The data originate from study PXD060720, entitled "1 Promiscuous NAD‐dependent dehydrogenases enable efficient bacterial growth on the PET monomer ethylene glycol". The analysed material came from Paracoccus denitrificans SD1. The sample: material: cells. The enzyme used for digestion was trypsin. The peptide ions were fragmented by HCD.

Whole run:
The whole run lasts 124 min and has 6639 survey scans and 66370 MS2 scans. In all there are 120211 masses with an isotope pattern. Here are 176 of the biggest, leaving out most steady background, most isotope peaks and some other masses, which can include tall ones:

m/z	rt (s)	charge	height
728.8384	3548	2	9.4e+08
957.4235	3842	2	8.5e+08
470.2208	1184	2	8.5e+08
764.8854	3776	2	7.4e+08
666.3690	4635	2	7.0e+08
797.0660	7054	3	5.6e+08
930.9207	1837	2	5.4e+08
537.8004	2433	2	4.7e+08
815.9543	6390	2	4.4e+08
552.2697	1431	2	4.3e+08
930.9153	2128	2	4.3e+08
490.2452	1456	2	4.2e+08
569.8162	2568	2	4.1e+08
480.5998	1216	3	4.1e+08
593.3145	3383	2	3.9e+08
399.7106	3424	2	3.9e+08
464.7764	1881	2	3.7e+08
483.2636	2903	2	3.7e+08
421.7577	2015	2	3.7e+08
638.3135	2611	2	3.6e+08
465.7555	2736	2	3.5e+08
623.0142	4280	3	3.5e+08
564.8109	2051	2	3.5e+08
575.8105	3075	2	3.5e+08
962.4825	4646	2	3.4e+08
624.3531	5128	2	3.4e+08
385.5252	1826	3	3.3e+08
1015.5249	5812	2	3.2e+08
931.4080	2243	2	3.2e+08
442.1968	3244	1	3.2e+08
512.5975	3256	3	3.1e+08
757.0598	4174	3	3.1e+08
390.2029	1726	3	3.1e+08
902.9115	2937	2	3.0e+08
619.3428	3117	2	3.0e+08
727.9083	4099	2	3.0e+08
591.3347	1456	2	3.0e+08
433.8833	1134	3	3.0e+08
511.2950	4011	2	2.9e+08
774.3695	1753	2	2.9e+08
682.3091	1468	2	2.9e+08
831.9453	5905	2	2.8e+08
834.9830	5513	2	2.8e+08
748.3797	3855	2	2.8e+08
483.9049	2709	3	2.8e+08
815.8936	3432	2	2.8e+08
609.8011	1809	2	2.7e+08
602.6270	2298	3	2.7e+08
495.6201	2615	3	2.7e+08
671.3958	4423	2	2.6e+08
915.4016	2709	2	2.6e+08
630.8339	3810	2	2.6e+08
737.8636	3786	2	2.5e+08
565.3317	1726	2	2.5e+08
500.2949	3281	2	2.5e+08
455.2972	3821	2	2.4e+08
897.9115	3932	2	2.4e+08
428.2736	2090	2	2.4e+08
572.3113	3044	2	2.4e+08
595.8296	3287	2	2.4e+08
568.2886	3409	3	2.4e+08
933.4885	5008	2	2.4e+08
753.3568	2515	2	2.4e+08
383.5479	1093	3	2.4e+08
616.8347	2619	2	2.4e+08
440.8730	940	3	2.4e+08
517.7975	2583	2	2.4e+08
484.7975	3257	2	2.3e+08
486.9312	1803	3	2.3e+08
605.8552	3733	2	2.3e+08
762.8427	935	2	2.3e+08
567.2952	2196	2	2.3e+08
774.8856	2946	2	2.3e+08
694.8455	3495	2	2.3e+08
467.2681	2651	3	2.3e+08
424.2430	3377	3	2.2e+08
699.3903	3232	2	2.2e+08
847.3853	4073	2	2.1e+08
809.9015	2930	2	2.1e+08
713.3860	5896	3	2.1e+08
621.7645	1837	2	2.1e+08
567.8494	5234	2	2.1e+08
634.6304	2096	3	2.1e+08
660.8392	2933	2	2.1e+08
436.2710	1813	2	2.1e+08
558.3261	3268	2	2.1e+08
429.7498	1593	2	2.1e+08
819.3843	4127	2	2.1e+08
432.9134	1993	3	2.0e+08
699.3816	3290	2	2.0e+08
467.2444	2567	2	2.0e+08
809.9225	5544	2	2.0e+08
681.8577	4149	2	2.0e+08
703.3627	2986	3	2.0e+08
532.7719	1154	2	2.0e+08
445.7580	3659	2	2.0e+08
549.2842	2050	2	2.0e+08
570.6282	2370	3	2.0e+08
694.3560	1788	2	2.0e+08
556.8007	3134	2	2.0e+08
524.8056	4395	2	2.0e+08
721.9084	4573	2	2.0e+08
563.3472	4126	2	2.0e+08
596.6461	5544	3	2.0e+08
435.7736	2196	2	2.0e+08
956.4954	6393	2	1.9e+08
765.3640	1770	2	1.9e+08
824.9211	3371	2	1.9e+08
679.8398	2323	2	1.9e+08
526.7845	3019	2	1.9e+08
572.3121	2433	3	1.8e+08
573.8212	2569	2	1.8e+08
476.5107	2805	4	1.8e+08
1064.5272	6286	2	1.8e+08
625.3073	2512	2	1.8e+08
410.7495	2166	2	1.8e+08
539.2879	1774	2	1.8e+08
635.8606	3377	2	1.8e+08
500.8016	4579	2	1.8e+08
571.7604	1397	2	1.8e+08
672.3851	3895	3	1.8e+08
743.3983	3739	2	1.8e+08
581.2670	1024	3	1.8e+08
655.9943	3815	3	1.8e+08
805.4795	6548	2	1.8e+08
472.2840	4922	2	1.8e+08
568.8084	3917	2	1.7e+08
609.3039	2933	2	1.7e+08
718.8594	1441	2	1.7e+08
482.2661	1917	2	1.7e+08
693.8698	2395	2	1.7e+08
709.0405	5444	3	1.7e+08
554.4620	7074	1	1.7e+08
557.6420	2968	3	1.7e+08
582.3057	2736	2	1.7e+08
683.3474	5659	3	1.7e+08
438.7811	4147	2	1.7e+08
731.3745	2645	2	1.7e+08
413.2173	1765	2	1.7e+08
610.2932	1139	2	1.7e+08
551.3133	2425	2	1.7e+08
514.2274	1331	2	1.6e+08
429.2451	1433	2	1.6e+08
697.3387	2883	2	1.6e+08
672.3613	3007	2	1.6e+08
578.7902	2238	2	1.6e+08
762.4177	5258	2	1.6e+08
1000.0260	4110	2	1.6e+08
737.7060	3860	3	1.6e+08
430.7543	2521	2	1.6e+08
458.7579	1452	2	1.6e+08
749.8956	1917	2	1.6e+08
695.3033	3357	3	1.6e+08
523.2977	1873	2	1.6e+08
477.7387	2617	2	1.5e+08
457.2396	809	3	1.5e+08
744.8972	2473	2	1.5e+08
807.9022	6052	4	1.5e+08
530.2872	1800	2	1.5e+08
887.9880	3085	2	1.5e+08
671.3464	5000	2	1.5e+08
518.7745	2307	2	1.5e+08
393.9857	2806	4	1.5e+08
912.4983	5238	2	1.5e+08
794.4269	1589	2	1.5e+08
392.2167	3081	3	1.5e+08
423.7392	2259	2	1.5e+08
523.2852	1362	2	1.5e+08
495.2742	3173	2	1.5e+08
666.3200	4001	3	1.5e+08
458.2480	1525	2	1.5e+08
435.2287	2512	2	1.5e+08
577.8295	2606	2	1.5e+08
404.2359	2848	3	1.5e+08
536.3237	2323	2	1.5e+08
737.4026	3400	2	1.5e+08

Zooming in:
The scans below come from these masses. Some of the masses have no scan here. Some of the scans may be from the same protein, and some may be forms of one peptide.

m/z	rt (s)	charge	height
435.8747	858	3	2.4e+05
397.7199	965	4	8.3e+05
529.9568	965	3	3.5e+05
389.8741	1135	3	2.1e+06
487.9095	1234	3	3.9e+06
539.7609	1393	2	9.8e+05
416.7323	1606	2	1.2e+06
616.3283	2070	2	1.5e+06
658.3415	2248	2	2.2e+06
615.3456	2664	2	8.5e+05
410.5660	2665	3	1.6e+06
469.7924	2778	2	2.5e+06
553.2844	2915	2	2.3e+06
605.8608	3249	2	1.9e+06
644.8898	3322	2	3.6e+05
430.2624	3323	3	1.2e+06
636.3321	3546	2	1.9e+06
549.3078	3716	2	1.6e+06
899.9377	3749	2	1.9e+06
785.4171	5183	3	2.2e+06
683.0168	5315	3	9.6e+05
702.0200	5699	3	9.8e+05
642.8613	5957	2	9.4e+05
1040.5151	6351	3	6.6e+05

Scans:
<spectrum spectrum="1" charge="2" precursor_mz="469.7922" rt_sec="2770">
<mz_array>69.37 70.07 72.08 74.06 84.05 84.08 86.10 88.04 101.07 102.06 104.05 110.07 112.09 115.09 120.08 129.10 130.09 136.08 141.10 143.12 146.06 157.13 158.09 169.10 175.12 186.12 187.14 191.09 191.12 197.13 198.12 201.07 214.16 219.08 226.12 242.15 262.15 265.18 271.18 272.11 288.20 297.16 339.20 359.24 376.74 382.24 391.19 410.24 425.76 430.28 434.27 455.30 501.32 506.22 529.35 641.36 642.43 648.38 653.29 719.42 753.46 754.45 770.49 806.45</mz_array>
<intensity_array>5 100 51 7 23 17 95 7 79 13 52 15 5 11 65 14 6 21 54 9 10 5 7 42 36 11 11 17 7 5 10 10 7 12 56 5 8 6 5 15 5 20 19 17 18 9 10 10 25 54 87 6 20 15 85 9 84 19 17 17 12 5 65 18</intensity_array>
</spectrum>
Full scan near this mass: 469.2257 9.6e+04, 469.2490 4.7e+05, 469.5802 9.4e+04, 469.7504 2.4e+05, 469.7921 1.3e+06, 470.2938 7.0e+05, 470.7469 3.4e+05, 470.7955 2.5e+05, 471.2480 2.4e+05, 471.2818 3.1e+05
What each peak is: 70.07 -> Imm-P; 72.08 -> Imm-V; 84.05 -> Imm-Q-NH3; 86.10 -> Imm-L/I; 101.07 -> Imm-Q; 112.09 -> Imm-R-NH3; 141.10 -> a(2); 158.09 -> y(1)-NH3; 169.10 -> b(2); 175.12 -> y(1); 198.12 -> int PQ-CO; 214.16 -> int QI-CO; 226.12 -> int PQ; 242.15 -> int QI; 265.18 -> y(5)++; 271.18 -> y(2)-NH3; 288.20 -> y(2); 297.16 -> b(3); 339.20 -> int PQI; 359.24 -> y(3); 382.24 -> a(4); 410.24 -> b(4); 425.76 -> y(8)-NH3++; 430.28 -> y(4); 434.27 -> y(8)++; 529.35 -> y(5); 642.43 -> y(6); 753.46 -> y(7)-NH3; 770.49 -> y(7)
Best hit: APQIVAALR - 0.99
From: FAD linked oxidase domain protein (Pden_4399, A1BAB9)

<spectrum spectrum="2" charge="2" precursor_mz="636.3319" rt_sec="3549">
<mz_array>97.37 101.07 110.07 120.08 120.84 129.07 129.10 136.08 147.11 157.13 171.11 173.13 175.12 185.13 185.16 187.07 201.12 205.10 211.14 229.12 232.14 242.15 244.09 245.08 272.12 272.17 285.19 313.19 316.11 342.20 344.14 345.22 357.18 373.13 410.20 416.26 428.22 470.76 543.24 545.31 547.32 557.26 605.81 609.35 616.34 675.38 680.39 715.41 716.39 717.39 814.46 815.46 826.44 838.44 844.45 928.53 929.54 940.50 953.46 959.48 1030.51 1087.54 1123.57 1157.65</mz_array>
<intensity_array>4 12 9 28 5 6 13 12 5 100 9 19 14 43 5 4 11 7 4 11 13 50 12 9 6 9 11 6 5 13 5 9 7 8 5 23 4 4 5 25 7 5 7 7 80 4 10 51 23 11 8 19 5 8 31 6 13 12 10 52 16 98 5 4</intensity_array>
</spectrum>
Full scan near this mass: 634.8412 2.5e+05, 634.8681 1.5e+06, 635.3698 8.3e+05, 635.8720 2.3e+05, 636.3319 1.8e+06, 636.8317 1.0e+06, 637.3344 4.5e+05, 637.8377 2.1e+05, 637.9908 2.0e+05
What each peak is: 101.07 -> int GA-CO; 129.07 -> int GA; 157.13 -> a(2); 171.11 -> int LG; 175.12 -> y(1); 185.13 -> b(2); 187.07 -> int AD; 201.12 -> int EV-CO; 229.12 -> int EV; 232.14 -> y(2); 242.15 -> b(3); 244.09 -> int GAD; 245.08 -> int DE; 272.12 -> int AEA; 285.19 -> a(4); 313.19 -> b(4); 316.11 -> int ADE; 344.14 -> int DEV; 345.22 -> y(3); 357.18 -> int LGAD; 373.13 -> int GADE; 410.20 -> b(5)-H2O; 416.26 -> y(4); 428.22 -> b(5); 545.31 -> y(5); 616.34 -> y(6); 715.41 -> y(7); 826.44 -> y(8)-H2O; 844.45 -> y(8); 959.48 -> y(9); 1030.51 -> y(10); 1087.54 -> y(11)
Best hit: ALGADEVAEALGR - 0.99
From: Formate dehydrogenase beta subunit (Pden_2857, A1B5Z7)

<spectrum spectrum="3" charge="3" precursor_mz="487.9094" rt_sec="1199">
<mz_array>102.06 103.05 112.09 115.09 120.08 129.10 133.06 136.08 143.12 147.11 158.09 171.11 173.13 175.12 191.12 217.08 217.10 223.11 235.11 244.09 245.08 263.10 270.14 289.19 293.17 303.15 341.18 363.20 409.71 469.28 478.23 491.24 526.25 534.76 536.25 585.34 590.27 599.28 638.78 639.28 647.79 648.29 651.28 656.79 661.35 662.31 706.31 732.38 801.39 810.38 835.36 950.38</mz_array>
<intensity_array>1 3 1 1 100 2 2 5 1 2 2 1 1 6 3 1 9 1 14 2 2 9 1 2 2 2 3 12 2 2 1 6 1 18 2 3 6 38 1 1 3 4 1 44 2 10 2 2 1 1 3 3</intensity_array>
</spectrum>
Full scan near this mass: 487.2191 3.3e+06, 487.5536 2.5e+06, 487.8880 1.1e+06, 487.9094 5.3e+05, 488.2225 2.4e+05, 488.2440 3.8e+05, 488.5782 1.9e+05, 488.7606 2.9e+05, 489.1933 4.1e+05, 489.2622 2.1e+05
What each peak is: 112.09 -> Imm-R-NH3; 136.08 -> Imm-Y; 158.09 -> y(1)-NH3; 175.12 -> y(1); 270.14 -> b(3); 409.71 -> y(7)++; 491.24 -> y(4); 801.39 -> y(7)-NH3
Best hit: [+42.0106]-AGVNPYLVDNCVR - 0.30
From: Uncharacterized protein (Pden_4374, A1BA94), if the peptide is right

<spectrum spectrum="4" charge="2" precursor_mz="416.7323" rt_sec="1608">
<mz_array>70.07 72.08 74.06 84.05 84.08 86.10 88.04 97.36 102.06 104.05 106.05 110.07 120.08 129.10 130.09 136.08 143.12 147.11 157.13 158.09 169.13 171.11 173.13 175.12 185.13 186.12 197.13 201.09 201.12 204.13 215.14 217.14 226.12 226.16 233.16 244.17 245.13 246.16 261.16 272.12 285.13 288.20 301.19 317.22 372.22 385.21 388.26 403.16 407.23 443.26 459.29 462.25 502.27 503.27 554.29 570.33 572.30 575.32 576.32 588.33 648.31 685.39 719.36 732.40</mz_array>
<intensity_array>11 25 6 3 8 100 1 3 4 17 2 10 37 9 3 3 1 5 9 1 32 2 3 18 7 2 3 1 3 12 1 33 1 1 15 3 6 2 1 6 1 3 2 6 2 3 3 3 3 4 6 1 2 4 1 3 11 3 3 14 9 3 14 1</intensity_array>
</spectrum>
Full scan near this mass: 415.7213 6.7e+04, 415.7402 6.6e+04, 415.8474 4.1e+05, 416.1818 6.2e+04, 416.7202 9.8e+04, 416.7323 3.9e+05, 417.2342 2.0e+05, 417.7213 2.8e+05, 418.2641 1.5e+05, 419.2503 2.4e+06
What each peak is: 84.05 -> Imm-E-H2O; 84.08 -> Imm-K-NH3; 86.10 -> Imm-L/I; 102.06 -> Imm-E; 104.05 -> Imm-M; 129.10 -> y(1)-H2O; 130.09 -> y(1)-NH3; 143.12 -> int IG-CO; 147.11 -> y(1); 157.13 -> int AI-CO; 171.11 -> int IG; 185.13 -> int AI; 186.12 -> y(2)-H2O; 201.09 -> int EA; 204.13 -> y(2); 217.14 -> a(2); 245.13 -> b(2); 272.12 -> int EAA; 317.22 -> y(3); 385.21 -> int EAAI; 388.26 -> y(4); 403.16 -> int MEAA; 459.29 -> y(5); 570.33 -> y(6)-H2O; 588.33 -> y(6)
Best hit: LMEAAIGK - 0.99
From: Formate dehydrogenase beta subunit (Pden_2857, A1B5Z7)

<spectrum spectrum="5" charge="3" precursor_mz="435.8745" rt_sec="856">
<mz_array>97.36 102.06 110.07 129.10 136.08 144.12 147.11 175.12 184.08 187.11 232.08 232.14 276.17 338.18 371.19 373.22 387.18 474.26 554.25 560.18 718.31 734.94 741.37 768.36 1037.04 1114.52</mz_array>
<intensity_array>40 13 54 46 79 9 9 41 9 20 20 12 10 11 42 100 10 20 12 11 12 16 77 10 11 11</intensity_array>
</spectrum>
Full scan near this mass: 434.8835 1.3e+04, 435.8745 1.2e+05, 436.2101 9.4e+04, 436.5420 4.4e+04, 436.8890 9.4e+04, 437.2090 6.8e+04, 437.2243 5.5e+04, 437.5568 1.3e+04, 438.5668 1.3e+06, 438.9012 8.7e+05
What each peak is: no ion series assigned
Best hit: no reliable match

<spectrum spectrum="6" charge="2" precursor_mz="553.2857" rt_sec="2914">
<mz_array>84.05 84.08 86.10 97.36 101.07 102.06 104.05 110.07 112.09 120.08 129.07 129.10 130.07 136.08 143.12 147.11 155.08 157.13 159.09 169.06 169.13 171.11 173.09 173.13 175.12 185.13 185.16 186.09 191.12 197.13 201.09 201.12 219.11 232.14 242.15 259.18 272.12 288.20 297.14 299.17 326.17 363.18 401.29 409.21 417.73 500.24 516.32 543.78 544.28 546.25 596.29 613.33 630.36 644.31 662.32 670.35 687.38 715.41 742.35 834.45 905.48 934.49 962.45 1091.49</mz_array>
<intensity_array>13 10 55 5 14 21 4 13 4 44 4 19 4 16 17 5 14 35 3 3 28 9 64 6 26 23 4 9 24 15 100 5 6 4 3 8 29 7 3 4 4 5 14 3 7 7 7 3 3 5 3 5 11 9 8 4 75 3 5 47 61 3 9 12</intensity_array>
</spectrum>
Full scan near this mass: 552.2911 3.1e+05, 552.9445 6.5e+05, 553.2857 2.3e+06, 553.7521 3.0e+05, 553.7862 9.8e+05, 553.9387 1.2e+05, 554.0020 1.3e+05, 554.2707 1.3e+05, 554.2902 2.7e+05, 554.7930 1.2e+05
What each peak is: 84.05 -> Imm-E-H2O; 86.10 -> Imm-L/I; 102.06 -> Imm-E; 112.09 -> Imm-R-NH3; 120.08 -> Imm-F; 173.09 -> a(2); 175.12 -> y(1); 191.12 -> int AF-CO; 201.09 -> b(2); 219.11 -> int AF; 272.12 -> b(3); 288.20 -> y(2); 401.29 -> y(3); 409.21 -> y(7)-NH3++; 417.73 -> y(7)++; 516.32 -> y(4); 544.28 -> precursor-H2O++; 613.33 -> y(5)-NH3; 630.36 -> y(5); 670.35 -> y(6)-NH3; 687.38 -> y(6); 834.45 -> y(7); 905.48 -> y(8)
Best hit: AEAFGNDILR - 0.99
From: FAD linked oxidase domain protein (Pden_4399, A1BAB9)

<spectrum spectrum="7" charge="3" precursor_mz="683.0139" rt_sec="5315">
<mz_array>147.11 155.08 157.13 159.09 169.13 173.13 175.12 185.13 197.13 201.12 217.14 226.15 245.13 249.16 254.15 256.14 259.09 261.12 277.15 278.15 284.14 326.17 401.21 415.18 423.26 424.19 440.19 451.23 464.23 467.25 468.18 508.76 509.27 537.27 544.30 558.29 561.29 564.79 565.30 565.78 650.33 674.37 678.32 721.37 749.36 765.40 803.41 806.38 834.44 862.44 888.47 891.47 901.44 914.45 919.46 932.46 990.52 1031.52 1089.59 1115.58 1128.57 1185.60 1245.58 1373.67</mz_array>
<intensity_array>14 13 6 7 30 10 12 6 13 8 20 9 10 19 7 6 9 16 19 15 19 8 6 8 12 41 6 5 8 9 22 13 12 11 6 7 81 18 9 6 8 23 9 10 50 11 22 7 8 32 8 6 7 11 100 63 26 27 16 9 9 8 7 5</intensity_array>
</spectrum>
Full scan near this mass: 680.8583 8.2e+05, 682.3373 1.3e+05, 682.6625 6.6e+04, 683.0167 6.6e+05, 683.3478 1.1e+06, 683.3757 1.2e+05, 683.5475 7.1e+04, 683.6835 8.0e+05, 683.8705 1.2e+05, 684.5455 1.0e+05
What each peak is: 147.11 -> y(1); 155.08 -> int GP; 157.13 -> int LA-CO; 159.09 -> Imm-W; 169.13 -> int PV-CO; 185.13 -> int LA; 197.13 -> int PV; 254.15 -> int GPV; 256.14 -> int PW-CO; 259.09 -> int EE; 261.12 -> y(2)-NH3; 278.15 -> y(2); 284.14 -> int PW; 326.17 -> int PVE; 415.18 -> int PWM; 440.19 -> a(5); 451.23 -> b(10)-H2O++; 464.23 -> y(3); 468.18 -> b(5); 508.76 -> b(11)++; 558.29 -> b(12)++; 561.29 -> y(4); 564.79 -> y(9)++; 650.33 -> a(7); 674.37 -> y(5); 678.32 -> b(7); 721.37 -> a(8); 749.36 -> b(8); 803.41 -> y(6); 834.44 -> a(9); 862.44 -> b(9); 891.47 -> a(10); 901.44 -> b(10)-H2O; 914.45 -> y(7)-H2O; 919.46 -> b(10); 932.46 -> y(7); 1031.52 -> y(8); 1115.58 -> b(12); 1128.57 -> y(9); 1185.60 -> y(10); 1373.67 -> b(14)
Best hit: SGGEHPLALGPVEELPWMK - 0.99
From: Formate dehydrogenase beta subunit (Pden_2857, A1B5Z7)

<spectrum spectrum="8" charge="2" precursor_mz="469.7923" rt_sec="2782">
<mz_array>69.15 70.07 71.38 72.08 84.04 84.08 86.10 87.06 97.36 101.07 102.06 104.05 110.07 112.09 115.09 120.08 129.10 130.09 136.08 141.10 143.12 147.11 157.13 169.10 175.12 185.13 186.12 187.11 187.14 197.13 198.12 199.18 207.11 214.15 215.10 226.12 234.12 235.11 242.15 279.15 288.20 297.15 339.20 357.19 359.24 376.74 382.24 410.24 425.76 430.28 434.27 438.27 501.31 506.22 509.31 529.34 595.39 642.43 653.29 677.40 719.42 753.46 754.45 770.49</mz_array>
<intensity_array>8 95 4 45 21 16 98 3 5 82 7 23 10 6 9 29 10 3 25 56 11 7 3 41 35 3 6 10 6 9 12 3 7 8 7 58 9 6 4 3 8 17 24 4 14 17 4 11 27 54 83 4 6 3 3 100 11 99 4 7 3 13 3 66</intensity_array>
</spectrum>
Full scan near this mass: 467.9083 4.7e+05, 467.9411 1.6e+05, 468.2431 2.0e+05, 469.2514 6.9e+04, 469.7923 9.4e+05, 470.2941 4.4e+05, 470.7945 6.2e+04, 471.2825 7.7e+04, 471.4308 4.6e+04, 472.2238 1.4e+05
Same precursor as scan 1 and at about the same time. Recurring here: scan 1's y(1), y(2), y(3), y(4), y(5), y(6), y(7) and y(8)++.
What each peak is: 70.07 -> Imm-P; 72.08 -> Imm-V; 84.04 -> Imm-Q-NH3; 86.10 -> Imm-L/I; 101.07 -> Imm-Q; 112.09 -> Imm-R-NH3; 141.10 -> a(2); 157.13 -> int AL-CO; 169.10 -> b(2); 175.12 -> y(1); 185.13 -> int AL; 198.12 -> int PQ-CO; 214.15 -> int QI-CO; 226.12 -> int PQ; 242.15 -> int QI; 279.15 -> b(3)-H2O; 288.20 -> y(2); 297.15 -> b(3); 339.20 -> int PQI; 359.24 -> y(3); 382.24 -> a(4); 410.24 -> b(4); 425.76 -> y(8)-NH3++; 430.28 -> y(4); 434.27 -> y(8)++; 438.27 -> int PQIV; 509.31 -> b(5); 529.34 -> y(5); 642.43 -> y(6); 753.46 -> y(7)-NH3; 770.49 -> y(7)
Best hit: APQIVAALR - 0.99
From: FAD linked oxidase domain protein (Pden_4399, A1BAB9)

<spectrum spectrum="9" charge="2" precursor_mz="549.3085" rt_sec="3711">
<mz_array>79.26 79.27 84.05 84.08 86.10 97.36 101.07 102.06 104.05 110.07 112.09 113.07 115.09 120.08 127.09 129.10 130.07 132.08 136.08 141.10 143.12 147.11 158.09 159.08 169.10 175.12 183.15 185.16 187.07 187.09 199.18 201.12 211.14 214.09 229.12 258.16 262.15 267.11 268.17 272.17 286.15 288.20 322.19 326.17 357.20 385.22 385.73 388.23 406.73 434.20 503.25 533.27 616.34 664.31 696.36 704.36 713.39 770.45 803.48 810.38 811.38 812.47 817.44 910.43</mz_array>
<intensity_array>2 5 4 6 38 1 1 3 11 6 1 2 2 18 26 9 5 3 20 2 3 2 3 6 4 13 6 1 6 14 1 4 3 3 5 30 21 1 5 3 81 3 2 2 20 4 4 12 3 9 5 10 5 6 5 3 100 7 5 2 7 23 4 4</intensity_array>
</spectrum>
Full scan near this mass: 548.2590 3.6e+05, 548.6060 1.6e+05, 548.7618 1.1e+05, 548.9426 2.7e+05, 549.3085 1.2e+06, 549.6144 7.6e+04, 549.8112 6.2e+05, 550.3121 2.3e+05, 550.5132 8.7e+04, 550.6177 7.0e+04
What each peak is: 86.10 -> Imm-L/I; 112.09 -> Imm-R-NH3; 158.09 -> y(1)-NH3; 159.08 -> int DA-CO; 175.12 -> y(1); 183.15 -> int PL-CO; 187.07 -> int DA; 201.12 -> int LD-CO; 211.14 -> int PL; 229.12 -> int LD; 258.16 -> a(2); 286.15 -> b(2); 326.17 -> int PLD; 357.20 -> y(7)++; 385.22 -> b(3); 388.23 -> y(4); 406.73 -> y(8)++; 503.25 -> y(5); 616.34 -> y(6); 696.36 -> y(7)-NH3; 713.39 -> y(7); 812.47 -> y(8)
Best hit: VWVPLDAAAR - 0.99
From: Formate dehydrogenase beta subunit (Pden_2857, A1B5Z7)

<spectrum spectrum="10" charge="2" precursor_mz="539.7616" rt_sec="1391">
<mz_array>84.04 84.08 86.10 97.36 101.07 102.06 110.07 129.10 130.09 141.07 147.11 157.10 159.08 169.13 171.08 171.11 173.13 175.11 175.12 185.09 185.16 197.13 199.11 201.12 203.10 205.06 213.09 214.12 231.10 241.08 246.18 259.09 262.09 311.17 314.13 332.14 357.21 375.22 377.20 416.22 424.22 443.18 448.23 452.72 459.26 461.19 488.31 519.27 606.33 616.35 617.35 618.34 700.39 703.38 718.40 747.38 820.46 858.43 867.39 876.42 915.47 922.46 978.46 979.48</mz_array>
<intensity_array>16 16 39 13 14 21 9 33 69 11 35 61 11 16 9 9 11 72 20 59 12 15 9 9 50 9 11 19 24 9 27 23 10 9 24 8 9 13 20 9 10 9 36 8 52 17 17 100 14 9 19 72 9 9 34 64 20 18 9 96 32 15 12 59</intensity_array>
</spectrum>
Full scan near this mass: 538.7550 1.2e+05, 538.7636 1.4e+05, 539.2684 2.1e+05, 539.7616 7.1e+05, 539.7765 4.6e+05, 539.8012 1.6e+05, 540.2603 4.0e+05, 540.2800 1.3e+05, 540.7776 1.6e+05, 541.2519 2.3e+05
What each peak is: 84.04 -> Imm-E-H2O; 102.06 -> Imm-E; 171.11 -> int VA; 175.11 -> a(2); 175.12 -> y(1); 185.09 -> b(2)-H2O; 203.10 -> b(2); 213.09 -> int TE-H2O; 231.10 -> int TE; 241.08 -> int EE-H2O; 259.09 -> int EE; 314.13 -> b(3)-H2O; 332.14 -> b(3); 377.20 -> y(3); 443.18 -> b(4)-H2O; 448.23 -> y(4); 461.19 -> b(4); 519.27 -> y(5); 618.34 -> y(6); 747.38 -> y(7); 876.42 -> y(8)
Best hit: TTEEVAAAMR - 0.99
From: FAD linked oxidase domain protein (Pden_4399, A1BAB9)
Likely interfering peptide: VGGM(ox)TEIEVK (2+), giving 147.11 -> y(1); 157.10 -> b(2); 214.12 -> b(3); 246.18 -> y(2); 375.22 -> y(3); 488.31 -> y(4); 617.35 -> y(5); 718.40 -> y(6); 922.46 -> y(8); 979.48 -> y(9)

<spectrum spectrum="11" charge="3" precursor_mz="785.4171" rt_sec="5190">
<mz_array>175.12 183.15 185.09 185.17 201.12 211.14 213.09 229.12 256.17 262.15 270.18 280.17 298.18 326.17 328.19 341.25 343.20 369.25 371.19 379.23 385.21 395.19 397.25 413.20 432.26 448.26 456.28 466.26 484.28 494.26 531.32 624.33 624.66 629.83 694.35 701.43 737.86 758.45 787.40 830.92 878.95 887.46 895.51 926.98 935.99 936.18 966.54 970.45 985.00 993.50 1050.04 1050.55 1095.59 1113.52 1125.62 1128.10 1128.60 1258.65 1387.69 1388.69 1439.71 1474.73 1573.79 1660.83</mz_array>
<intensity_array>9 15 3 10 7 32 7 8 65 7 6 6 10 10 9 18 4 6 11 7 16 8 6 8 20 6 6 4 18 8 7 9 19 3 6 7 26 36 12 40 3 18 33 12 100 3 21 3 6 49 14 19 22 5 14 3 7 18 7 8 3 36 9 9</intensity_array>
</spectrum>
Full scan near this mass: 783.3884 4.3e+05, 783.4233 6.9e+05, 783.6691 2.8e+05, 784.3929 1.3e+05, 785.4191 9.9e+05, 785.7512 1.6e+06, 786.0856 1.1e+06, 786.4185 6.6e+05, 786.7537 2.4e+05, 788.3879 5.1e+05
What each peak is: 175.12 -> y(1); 183.15 -> int PL-CO; 185.09 -> int DP-CO; 201.12 -> int LS; 211.14 -> int PL; 213.09 -> int DP; 229.12 -> int ID; 256.17 -> b(3); 262.15 -> y(2); 270.18 -> int GVI; 280.17 -> int PLS-H2O; 298.18 -> int PLS; 326.17 -> int IDP; 328.19 -> int VID; 341.25 -> a(4); 369.25 -> b(4); 385.21 -> int GVID; 397.25 -> int PLSV; 413.20 -> int DPLS; 432.26 -> y(4); 448.26 -> y(9)++; 456.28 -> a(5); 466.26 -> b(5)-H2O; 484.28 -> b(5); 531.32 -> y(5); 629.83 -> y(12)++; 694.35 -> y(13)++; 701.43 -> y(7); 737.86 -> y(14)++; 758.45 -> y(8); 787.40 -> y(15)++; 830.92 -> y(16)++; 878.95 -> y(17)-NH3++; 887.46 -> y(17)++; 895.51 -> y(9); 926.98 -> y(18)-H2O++; 935.99 -> y(18)++; 966.54 -> y(10); 993.50 -> y(19)++; 1050.04 -> y(20)++; 1050.55 -> y(20)++ 13C; 1095.59 -> y(11); 1128.10 -> y(22)++; 1128.60 -> y(22)++ 13C; 1258.65 -> y(12); 1387.69 -> y(13); 1388.69 -> b(13); 1474.73 -> y(14); 1573.79 -> y(15); 1660.83 -> y(16)
Best hit: VGVIDPLSVSEYEAHGGLVGLSR - 0.99
From: Formate dehydrogenase beta subunit (Pden_2857, A1B5Z7)

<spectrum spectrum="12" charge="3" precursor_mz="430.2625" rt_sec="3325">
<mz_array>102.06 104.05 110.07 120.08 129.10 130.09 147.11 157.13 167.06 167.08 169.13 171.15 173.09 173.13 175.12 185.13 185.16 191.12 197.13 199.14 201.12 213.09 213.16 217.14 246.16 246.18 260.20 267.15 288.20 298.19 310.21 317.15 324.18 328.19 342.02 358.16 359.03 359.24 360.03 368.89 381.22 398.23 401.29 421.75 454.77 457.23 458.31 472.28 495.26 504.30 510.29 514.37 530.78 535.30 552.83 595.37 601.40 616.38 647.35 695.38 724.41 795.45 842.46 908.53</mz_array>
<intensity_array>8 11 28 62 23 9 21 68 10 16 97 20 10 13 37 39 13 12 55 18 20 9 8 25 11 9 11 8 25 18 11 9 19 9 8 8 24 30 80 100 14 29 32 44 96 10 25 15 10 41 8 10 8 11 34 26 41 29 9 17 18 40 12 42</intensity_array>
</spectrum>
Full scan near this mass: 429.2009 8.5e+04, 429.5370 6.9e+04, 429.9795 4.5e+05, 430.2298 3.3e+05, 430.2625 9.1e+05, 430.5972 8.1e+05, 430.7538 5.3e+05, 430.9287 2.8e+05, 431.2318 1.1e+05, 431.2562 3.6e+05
What each peak is: 102.06 -> Imm-E; 110.07 -> Imm-H; 157.13 -> a(2); 175.12 -> y(1); 185.13 -> b(2); 246.16 -> y(2); 298.19 -> y(5)++; 310.21 -> int PVL; 359.24 -> y(3); 368.89 -> y(10)+++; 398.23 -> y(7)++; 454.77 -> y(8)++; 458.31 -> y(4); 504.30 -> y(9)++; 510.29 -> int PVLAE; 552.83 -> y(10)++; 595.37 -> y(5); 647.35 -> int PVLAEH; 724.41 -> y(6); 795.45 -> y(7); 908.53 -> y(8)
Best hit: LAPVLAEHVLAR - 0.99
From: Putative NAD(P)H nitroreductase (Pden_2175, A1B423)

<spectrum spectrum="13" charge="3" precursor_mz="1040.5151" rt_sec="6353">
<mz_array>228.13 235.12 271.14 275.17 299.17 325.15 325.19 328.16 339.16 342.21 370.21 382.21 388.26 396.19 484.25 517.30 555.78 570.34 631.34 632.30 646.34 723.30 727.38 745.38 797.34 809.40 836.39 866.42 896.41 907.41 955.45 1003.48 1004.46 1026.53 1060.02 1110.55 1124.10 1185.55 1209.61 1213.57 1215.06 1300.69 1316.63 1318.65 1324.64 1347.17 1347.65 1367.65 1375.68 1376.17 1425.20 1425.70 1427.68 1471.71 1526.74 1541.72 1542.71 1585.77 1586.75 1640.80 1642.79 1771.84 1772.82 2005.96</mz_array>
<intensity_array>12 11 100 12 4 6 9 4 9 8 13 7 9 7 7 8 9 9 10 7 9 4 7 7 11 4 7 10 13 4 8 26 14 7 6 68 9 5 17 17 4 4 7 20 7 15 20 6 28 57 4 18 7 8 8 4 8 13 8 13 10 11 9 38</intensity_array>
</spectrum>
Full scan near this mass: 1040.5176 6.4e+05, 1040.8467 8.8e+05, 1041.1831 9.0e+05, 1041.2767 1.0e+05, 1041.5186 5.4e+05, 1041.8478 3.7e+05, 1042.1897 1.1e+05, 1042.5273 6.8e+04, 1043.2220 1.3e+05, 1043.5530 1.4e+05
What each peak is: 228.13 -> int QV; 235.12 -> int PH; 271.14 -> b(3); 275.17 -> y(3); 299.17 -> int AQV; 325.19 -> int GGPL; 342.21 -> a(4); 370.21 -> b(4); 388.26 -> y(4); 484.25 -> b(6); 517.30 -> y(5); 555.78 -> y(10)++; 631.34 -> int PLGSYI; 646.34 -> y(6); 723.30 -> int PFGYEE; 797.34 -> int PHWNFD; 809.40 -> y(7); 866.42 -> y(8); 1003.48 -> y(17)++; 1060.02 -> y(18)++; 1110.55 -> y(10); 1209.61 -> y(11); 1213.57 -> y(21)++; 1318.65 -> y(23)++; 1324.64 -> y(12); 1347.17 -> y(24)++; 1375.68 -> y(25)++; 1376.17 -> y(25)++ 13C; 1425.20 -> y(26)++; 1471.71 -> y(13); 1585.77 -> y(14); 1771.84 -> y(15); 2005.96 -> y(17)
Best hit: AAQVGGPLGSYIPHWNFDVPFGYEELAGK - 0.99
From: Formate dehydrogenase beta subunit (Pden_2857, A1B5Z7)

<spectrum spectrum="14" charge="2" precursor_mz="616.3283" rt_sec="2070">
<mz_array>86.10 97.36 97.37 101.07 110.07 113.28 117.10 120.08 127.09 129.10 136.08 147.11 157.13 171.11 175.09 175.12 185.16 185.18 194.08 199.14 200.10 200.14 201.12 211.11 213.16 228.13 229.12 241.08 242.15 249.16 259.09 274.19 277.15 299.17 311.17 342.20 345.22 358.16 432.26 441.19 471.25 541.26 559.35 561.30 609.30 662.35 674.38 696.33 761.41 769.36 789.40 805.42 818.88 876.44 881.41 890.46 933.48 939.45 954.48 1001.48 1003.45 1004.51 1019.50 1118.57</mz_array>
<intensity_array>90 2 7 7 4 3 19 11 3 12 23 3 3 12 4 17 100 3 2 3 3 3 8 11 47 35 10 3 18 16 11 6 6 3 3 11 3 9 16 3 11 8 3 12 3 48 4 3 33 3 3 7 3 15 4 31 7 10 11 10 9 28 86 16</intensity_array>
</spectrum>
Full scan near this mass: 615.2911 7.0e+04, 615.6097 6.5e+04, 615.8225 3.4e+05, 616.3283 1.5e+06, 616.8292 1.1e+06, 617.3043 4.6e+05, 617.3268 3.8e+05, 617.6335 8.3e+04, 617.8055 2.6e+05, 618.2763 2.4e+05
What each peak is: 86.10 -> Imm-L/I; 171.11 -> int GL; 175.12 -> y(1); 185.16 -> a(2); 201.12 -> int VT; 211.11 -> int VE-H2O; 213.16 -> b(2); 229.12 -> int VE; 241.08 -> int EE-H2O; 259.09 -> int EE; 342.20 -> b(3); 345.22 -> y(3); 358.16 -> int VEE; 432.26 -> y(4); 471.25 -> b(4); 561.30 -> y(5); 662.35 -> y(6); 761.41 -> y(7); 890.46 -> y(8); 1001.48 -> y(9)-H2O; 1019.50 -> y(9); 1118.57 -> y(10)
Best hit: IVEEVTESGLR - 0.99
From: Formate dehydrogenase beta subunit (Pden_2857, A1B5Z7)
Likely interfering peptide: VQAQMDTVIAR (2+), giving 228.13 -> b(2); 299.17 -> b(3); 559.35 -> y(5); 674.38 -> y(6); 805.42 -> y(7); 933.48 -> y(8); 1004.51 -> y(9)

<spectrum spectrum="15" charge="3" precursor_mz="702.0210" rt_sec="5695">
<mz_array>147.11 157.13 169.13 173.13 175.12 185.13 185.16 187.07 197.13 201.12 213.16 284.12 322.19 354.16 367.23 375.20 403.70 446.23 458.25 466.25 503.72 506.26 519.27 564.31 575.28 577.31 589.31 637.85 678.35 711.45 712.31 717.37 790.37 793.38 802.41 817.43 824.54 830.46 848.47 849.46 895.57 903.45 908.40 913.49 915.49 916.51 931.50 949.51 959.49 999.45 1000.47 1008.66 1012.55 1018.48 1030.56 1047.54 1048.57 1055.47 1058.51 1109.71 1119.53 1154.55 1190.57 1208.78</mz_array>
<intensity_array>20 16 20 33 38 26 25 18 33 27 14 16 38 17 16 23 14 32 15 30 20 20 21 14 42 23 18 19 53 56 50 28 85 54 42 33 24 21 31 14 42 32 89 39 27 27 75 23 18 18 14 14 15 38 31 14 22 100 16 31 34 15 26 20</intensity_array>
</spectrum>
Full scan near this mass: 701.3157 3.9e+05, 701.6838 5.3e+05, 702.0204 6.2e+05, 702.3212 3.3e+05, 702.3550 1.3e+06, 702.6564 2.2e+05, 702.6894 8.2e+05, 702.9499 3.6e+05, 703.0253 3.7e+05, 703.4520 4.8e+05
What each peak is: 147.11 -> y(1); 187.07 -> b(2); 466.25 -> b(10)-H2O++; 506.26 -> y(4); 577.31 -> y(5); 589.31 -> b(6)-H2O; 678.35 -> b(7); 717.37 -> b(8)-H2O; 793.38 -> y(7); 830.46 -> b(9)-H2O; 848.47 -> b(9); 908.40 -> y(8); 931.50 -> b(10)-H2O; 949.51 -> b(10); 1030.56 -> b(11)-H2O; 1048.57 -> b(11); 1055.47 -> y(9); 1154.55 -> y(10)
Best hit: EGLLGHAGITVFDDTADMLK picked at isotope +1 - 0.99
From: Formate dehydrogenase beta subunit (Pden_2857, A1B5Z7)

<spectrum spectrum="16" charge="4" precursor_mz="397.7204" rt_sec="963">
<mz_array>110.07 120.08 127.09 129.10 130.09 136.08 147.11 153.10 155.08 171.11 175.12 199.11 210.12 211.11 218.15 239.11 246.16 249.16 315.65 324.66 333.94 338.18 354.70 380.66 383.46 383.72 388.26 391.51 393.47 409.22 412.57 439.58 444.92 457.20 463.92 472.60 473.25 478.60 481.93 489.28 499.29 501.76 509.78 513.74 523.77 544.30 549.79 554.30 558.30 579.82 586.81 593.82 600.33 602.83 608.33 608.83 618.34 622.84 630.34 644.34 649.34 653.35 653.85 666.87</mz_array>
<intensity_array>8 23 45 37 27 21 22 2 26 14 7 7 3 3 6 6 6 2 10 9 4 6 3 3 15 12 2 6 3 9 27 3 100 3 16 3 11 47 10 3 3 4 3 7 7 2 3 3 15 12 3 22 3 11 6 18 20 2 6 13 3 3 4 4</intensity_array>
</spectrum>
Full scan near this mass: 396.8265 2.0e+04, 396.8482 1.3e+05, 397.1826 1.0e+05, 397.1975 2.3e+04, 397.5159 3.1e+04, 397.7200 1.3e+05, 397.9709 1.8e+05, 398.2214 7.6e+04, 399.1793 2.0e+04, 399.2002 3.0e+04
What each peak is: 127.09 -> a(2); 129.10 -> y(1)-H2O; 130.09 -> y(1)-NH3; 147.11 -> y(1); 155.08 -> b(2); 171.11 -> int VA; 199.11 -> int PT; 218.15 -> y(2); 333.94 -> y(12)++++; 383.46 -> y(14)++++; 383.72 -> y(14)++++ 13C; 388.26 -> y(4); 393.47 -> precursor-NH3++++; 412.57 -> y(11)+++; 444.92 -> y(12)+++; 478.60 -> y(13)+++; 618.34 -> y(11)++; 666.87 -> y(12)++
Best hit: GPTPPERPRPDVAAK - 0.99
From: Putative NAD(P)H nitroreductase (Pden_2175, A1B423)

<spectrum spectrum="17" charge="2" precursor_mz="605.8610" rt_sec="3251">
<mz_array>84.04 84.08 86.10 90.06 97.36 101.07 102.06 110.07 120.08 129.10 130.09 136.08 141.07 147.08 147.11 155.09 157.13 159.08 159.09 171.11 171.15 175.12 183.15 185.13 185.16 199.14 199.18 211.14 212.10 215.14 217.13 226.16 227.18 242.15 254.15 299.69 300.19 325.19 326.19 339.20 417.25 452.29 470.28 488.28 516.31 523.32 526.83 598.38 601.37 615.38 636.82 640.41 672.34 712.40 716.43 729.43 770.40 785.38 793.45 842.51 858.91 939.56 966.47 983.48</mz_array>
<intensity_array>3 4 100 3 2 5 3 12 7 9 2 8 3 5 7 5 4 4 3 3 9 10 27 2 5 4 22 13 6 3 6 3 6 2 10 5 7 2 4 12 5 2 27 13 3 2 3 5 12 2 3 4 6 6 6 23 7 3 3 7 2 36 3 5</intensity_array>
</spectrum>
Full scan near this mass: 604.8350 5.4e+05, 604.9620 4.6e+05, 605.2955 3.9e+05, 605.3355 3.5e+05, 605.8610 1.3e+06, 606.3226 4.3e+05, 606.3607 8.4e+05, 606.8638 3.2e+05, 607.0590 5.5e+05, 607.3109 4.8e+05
What each peak is: 84.04 -> Imm-Q-NH3; 84.08 -> Imm-K-NH3; 86.10 -> Imm-L/I; 101.07 -> Imm-Q; 129.10 -> y(1)-H2O; 130.09 -> y(1)-NH3; 141.07 -> b(2)-H2O; 147.11 -> y(1); 157.13 -> int IA-CO; 159.08 -> b(2); 183.15 -> int IP-CO; 185.13 -> int IA; 211.14 -> int IP; 215.14 -> int TI; 242.15 -> int IQ; 254.15 -> b(3)-H2O; 339.20 -> int PIQ; 417.25 -> y(4); 452.29 -> int IPIQ; 470.28 -> y(9)++; 488.28 -> y(5); 523.32 -> int PIQIA; 526.83 -> y(10)++; 601.37 -> y(6); 712.40 -> y(7)-NH3; 729.43 -> y(7); 842.51 -> y(8); 939.56 -> y(9)
Best hit: GTIPIQIAGNVK - 0.99
From: Formate dehydrogenase beta subunit (Pden_2857, A1B5Z7)

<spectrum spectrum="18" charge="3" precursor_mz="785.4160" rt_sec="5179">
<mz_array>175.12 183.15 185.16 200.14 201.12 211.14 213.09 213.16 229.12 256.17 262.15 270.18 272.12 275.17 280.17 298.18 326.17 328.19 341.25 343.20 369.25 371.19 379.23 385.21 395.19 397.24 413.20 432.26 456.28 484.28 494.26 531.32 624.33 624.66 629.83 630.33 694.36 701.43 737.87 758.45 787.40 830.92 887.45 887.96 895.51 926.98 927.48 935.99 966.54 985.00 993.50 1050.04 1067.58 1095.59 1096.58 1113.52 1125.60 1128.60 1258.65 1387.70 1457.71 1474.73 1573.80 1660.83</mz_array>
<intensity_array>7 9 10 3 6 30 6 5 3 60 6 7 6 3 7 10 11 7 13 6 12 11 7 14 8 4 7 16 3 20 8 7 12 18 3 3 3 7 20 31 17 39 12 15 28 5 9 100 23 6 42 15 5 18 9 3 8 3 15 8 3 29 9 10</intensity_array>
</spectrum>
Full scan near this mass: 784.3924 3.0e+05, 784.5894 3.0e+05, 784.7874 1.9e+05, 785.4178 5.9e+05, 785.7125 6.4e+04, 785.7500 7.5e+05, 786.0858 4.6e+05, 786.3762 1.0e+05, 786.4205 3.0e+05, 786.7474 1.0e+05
Same precursor as scan 11 and at about the same time. Recurring here: that scan's y(15), y(15)++, y(16), y(16)++, y(17)++, y(18)++, y(19)++ and y(20)++.
What each peak is: 175.12 -> y(1); 183.15 -> int PL-CO; 185.16 -> int VI-CO; 201.12 -> int LS; 211.14 -> int PL; 213.09 -> int DP; 213.16 -> int VI; 229.12 -> int ID; 256.17 -> b(3); 262.15 -> y(2); 270.18 -> int GVI; 280.17 -> int PLS-H2O; 298.18 -> int PLS; 326.17 -> int IDP; 328.19 -> int VID; 341.25 -> a(4); 369.25 -> b(4); 385.21 -> int GVID; 397.24 -> int PLSV; 413.20 -> int DPLS; 432.26 -> y(4); 456.28 -> a(5); 484.28 -> b(5); 531.32 -> y(5); 629.83 -> y(12)++; 630.33 -> y(12)++ 13C; 694.36 -> y(13)++; 701.43 -> y(7); 737.87 -> y(14)++; 758.45 -> y(8); 787.40 -> y(15)++; 830.92 -> y(16)++; 887.45 -> y(17)++; 887.96 -> y(17)++ 13C; 895.51 -> y(9); 926.98 -> y(18)-H2O++; 927.48 -> y(18)-NH3++; 935.99 -> y(18)++; 966.54 -> y(10); 985.00 -> y(19)-NH3++; 993.50 -> y(19)++; 1050.04 -> y(20)++; 1095.59 -> y(11); 1096.58 -> b(11); 1258.65 -> y(12); 1387.70 -> y(13); 1457.71 -> y(14)-NH3; 1474.73 -> y(14); 1573.80 -> y(15); 1660.83 -> y(16)
Best hit: VGVIDPLSVSEYEAHGGLVGLSR - 0.99
From: Formate dehydrogenase beta subunit (Pden_2857, A1B5Z7)

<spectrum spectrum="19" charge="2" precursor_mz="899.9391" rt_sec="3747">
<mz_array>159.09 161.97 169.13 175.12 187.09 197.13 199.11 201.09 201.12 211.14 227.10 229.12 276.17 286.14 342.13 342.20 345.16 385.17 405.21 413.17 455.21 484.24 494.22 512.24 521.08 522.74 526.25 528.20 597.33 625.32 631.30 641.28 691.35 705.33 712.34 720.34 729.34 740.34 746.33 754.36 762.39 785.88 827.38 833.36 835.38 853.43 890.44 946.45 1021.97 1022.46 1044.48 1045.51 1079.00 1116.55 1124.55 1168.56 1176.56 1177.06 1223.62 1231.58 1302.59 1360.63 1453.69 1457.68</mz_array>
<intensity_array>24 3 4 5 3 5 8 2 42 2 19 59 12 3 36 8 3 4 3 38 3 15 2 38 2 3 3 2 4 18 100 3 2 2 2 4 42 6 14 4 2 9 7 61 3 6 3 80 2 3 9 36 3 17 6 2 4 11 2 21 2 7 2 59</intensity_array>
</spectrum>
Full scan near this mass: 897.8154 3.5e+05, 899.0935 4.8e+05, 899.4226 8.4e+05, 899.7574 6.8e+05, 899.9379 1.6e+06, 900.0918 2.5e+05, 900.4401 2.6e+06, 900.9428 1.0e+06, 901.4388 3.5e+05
What each peak is: 175.12 -> y(1); 199.11 -> int PE-CO; 201.12 -> a(2); 211.14 -> int LP; 227.10 -> int PE; 229.12 -> b(2); 276.17 -> y(2); 286.14 -> int DAV; 342.13 -> int PED; 342.20 -> b(3); 405.21 -> y(3); 413.17 -> int PEDA; 455.21 -> int LPED; 512.24 -> int PEDAV; 625.32 -> int PEDAVI; 631.30 -> y(5); 720.34 -> y(13)-H2O++; 729.34 -> y(13)++; 746.33 -> y(6); 754.36 -> b(7); 785.88 -> y(14)++; 833.36 -> y(7); 853.43 -> b(8); 946.45 -> y(8); 1045.51 -> y(9); 1116.55 -> y(10); 1168.56 -> b(11); 1231.58 -> y(11); 1360.63 -> y(12); 1457.68 -> y(13)
Best hit: DILPEDAVISDPEETR - 0.99
From: FAD linked oxidase domain protein (Pden_4399, A1BAB9)

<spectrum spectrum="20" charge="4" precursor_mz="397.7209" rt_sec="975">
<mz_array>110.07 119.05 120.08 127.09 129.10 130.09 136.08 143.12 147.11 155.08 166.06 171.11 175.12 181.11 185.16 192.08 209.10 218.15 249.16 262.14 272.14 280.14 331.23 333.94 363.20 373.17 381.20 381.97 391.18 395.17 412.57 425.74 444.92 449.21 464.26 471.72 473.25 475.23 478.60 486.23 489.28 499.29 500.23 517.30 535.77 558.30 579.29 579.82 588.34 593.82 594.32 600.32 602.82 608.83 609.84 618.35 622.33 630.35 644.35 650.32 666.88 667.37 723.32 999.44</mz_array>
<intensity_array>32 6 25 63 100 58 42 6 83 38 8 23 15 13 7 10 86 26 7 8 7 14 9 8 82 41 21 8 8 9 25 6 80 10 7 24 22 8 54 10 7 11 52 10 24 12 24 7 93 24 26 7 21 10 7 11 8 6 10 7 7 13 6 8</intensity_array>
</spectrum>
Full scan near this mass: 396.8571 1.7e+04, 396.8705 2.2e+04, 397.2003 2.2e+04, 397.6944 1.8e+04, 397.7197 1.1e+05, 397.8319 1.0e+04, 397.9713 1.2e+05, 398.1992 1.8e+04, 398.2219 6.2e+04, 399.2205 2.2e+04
Same precursor as scan 16 and at about the same time. Shared peaks include scan 16's y(1), y(2), y(11)++, y(11)+++, y(12)++, y(12)+++, y(12)++++ and y(13)+++.
What each peak is: 127.09 -> a(2); 129.10 -> y(1)-H2O; 130.09 -> y(1)-NH3; 147.11 -> y(1); 155.08 -> b(2); 218.15 -> y(2); 333.94 -> y(12)++++; 412.57 -> y(11)+++; 444.92 -> y(12)+++; 478.60 -> y(13)+++; 618.35 -> y(11)++; 666.88 -> y(12)++
Best hit: GPTPPERPRPDVAAK - 0.99
From: Putative NAD(P)H nitroreductase (Pden_2175, A1B423)

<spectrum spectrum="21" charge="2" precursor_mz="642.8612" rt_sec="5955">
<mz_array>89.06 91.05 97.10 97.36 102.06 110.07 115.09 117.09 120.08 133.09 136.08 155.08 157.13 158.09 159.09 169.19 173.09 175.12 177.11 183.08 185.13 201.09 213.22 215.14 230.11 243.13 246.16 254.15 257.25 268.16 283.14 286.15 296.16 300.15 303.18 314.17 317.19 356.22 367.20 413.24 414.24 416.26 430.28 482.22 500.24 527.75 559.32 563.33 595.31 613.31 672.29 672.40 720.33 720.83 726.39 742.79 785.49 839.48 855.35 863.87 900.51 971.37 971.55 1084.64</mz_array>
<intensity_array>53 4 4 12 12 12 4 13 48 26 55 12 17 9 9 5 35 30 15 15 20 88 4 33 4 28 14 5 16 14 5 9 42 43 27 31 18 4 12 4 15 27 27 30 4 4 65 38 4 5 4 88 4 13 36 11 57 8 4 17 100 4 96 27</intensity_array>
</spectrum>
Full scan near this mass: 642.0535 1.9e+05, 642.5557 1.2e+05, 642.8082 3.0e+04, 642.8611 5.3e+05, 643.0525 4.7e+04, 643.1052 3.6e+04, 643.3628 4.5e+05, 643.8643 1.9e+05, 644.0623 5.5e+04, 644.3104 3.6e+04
What each peak is: 102.06 -> a(1); 157.13 -> int AL-CO; 158.09 -> y(1)-NH3; 173.09 -> a(2); 175.12 -> y(1); 183.08 -> b(2)-H2O; 185.13 -> int AL; 201.09 -> b(2); 215.14 -> int LE-CO; 243.13 -> int LE; 246.16 -> y(2); 296.16 -> b(3)-H2O; 300.15 -> int LAD; 314.17 -> b(3); 317.19 -> y(3); 356.22 -> int LLE; 367.20 -> b(4)-H2O; 413.24 -> int LADL; 430.28 -> y(4); 482.22 -> b(5)-H2O; 500.24 -> b(5); 559.32 -> y(5); 595.31 -> b(6)-H2O; 613.31 -> b(6); 672.40 -> y(6); 785.49 -> y(7); 900.51 -> y(8); 971.55 -> y(9); 1084.64 -> y(10)
Best hit: EALADLLELAAR - 0.99
From: Putative NAD(P)H nitroreductase (Pden_2175, A1B423)

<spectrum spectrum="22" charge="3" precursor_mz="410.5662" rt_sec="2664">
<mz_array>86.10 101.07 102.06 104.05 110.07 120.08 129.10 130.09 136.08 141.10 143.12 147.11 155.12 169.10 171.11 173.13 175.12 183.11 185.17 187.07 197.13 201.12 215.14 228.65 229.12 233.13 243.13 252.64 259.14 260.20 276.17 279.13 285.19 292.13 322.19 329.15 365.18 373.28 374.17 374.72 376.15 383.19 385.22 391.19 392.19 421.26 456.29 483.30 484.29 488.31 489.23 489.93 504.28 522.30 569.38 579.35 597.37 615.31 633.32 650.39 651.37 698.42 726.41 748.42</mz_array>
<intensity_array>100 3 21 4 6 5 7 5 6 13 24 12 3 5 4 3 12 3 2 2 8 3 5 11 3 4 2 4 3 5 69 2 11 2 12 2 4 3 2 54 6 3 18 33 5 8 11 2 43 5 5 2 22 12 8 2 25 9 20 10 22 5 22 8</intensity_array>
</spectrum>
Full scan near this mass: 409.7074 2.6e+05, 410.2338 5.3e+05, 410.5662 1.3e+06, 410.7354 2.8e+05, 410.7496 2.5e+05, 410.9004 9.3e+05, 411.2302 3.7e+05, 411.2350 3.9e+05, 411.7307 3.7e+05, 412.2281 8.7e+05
What each peak is: 86.10 -> Imm-L/I; 102.06 -> Imm-E; 175.12 -> y(1); 201.12 -> int ID-CO; 215.14 -> int LE-CO; 229.12 -> int ID; 243.13 -> int LE; 252.64 -> y(4)++; 259.14 -> y(2)-NH3; 276.17 -> y(2); 374.17 -> y(3)-NH3; 385.22 -> b(3); 391.19 -> y(3); 456.29 -> a(4); 484.29 -> b(4); 504.28 -> y(4); 569.38 -> a(5); 597.37 -> b(5); 615.31 -> y(5)-H2O; 633.32 -> y(5); 698.42 -> a(6); 726.41 -> b(6)
Best hit: LRDVLEIDTR - 0.99
From: FAD linked oxidase domain protein (Pden_4399, A1BAB9)

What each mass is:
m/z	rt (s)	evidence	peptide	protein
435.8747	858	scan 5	unknown	-
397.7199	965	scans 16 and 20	GPTPPERPRPDVAAK	Putative NAD(P)H nitroreductase (A1B423)
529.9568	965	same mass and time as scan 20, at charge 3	GPTPPERPRPDVAAK	Putative NAD(P)H nitroreductase (A1B423)
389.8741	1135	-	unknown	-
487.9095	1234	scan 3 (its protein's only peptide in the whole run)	[+42.0106]-AGVNPYLVDNCVR (only a guess)	Uncharacterized protein (A1BA94), if the peptide is right (rests on one peptide)
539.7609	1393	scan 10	TTEEVAAAMR	FAD linked oxidase domain protein (A1BAB9)
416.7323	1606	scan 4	LMEAAIGK	Formate dehydrogenase beta subunit (A1B5Z7)
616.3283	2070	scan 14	IVEEVTESGLR	Formate dehydrogenase beta subunit (A1B5Z7)
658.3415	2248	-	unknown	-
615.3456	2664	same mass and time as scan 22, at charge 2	LRDVLEIDTR	FAD linked oxidase domain protein (A1BAB9)
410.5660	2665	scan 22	LRDVLEIDTR	FAD linked oxidase domain protein (A1BAB9)
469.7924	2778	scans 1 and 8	APQIVAALR	FAD linked oxidase domain protein (A1BAB9)
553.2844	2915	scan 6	AEAFGNDILR	FAD linked oxidase domain protein (A1BAB9)
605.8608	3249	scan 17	GTIPIQIAGNVK	Formate dehydrogenase beta subunit (A1B5Z7)
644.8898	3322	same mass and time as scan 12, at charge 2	LAPVLAEHVLAR	Putative NAD(P)H nitroreductase (A1B423)
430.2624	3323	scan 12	LAPVLAEHVLAR	Putative NAD(P)H nitroreductase (A1B423)
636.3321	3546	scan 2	ALGADEVAEALGR	Formate dehydrogenase beta subunit (A1B5Z7)
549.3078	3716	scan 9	VWVPLDAAAR	Formate dehydrogenase beta subunit (A1B5Z7)
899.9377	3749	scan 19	DILPEDAVISDPEETR	FAD linked oxidase domain protein (A1BAB9)
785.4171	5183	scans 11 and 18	VGVIDPLSVSEYEAHGGLVGLSR	Formate dehydrogenase beta subunit (A1B5Z7)
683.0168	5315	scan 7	SGGEHPLALGPVEELPWMK	Formate dehydrogenase beta subunit (A1B5Z7)
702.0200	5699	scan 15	EGLLGHAGITVFDDTADMLK picked at isotope +1	Formate dehydrogenase beta subunit (A1B5Z7)
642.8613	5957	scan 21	EALADLLELAAR	Putative NAD(P)H nitroreductase (A1B423)
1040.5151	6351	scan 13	AAQVGGPLGSYIPHWNFDVPFGYEELAGK	Formate dehydrogenase beta subunit (A1B5Z7)

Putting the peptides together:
- Scans 1, 6, 8, 10, 19 and 22: 5 peptides of FAD linked oxidase domain protein (Pden_4399, A1BAB9). These scans cover residues 17-41, 63-72, 108-117 and 406-415 of its 484 residues.
- Scans 2, 4, 7, 9, 11, 13, 14, 15, 17 and 18: 9 peptides of Formate dehydrogenase beta subunit (Pden_2857, A1B5Z7). These scans cover residues 3-25, 72-90, 100-122, 131-141, 222-229, 326-337 and 369-417 of its 513 residues.
- Scans 12, 16, 20 and 21: 3 peptides of Putative NAD(P)H nitroreductase (Pden_2175, A1B423). These scans cover residues 31-42, 65-76 and 170-184 of its 188 residues.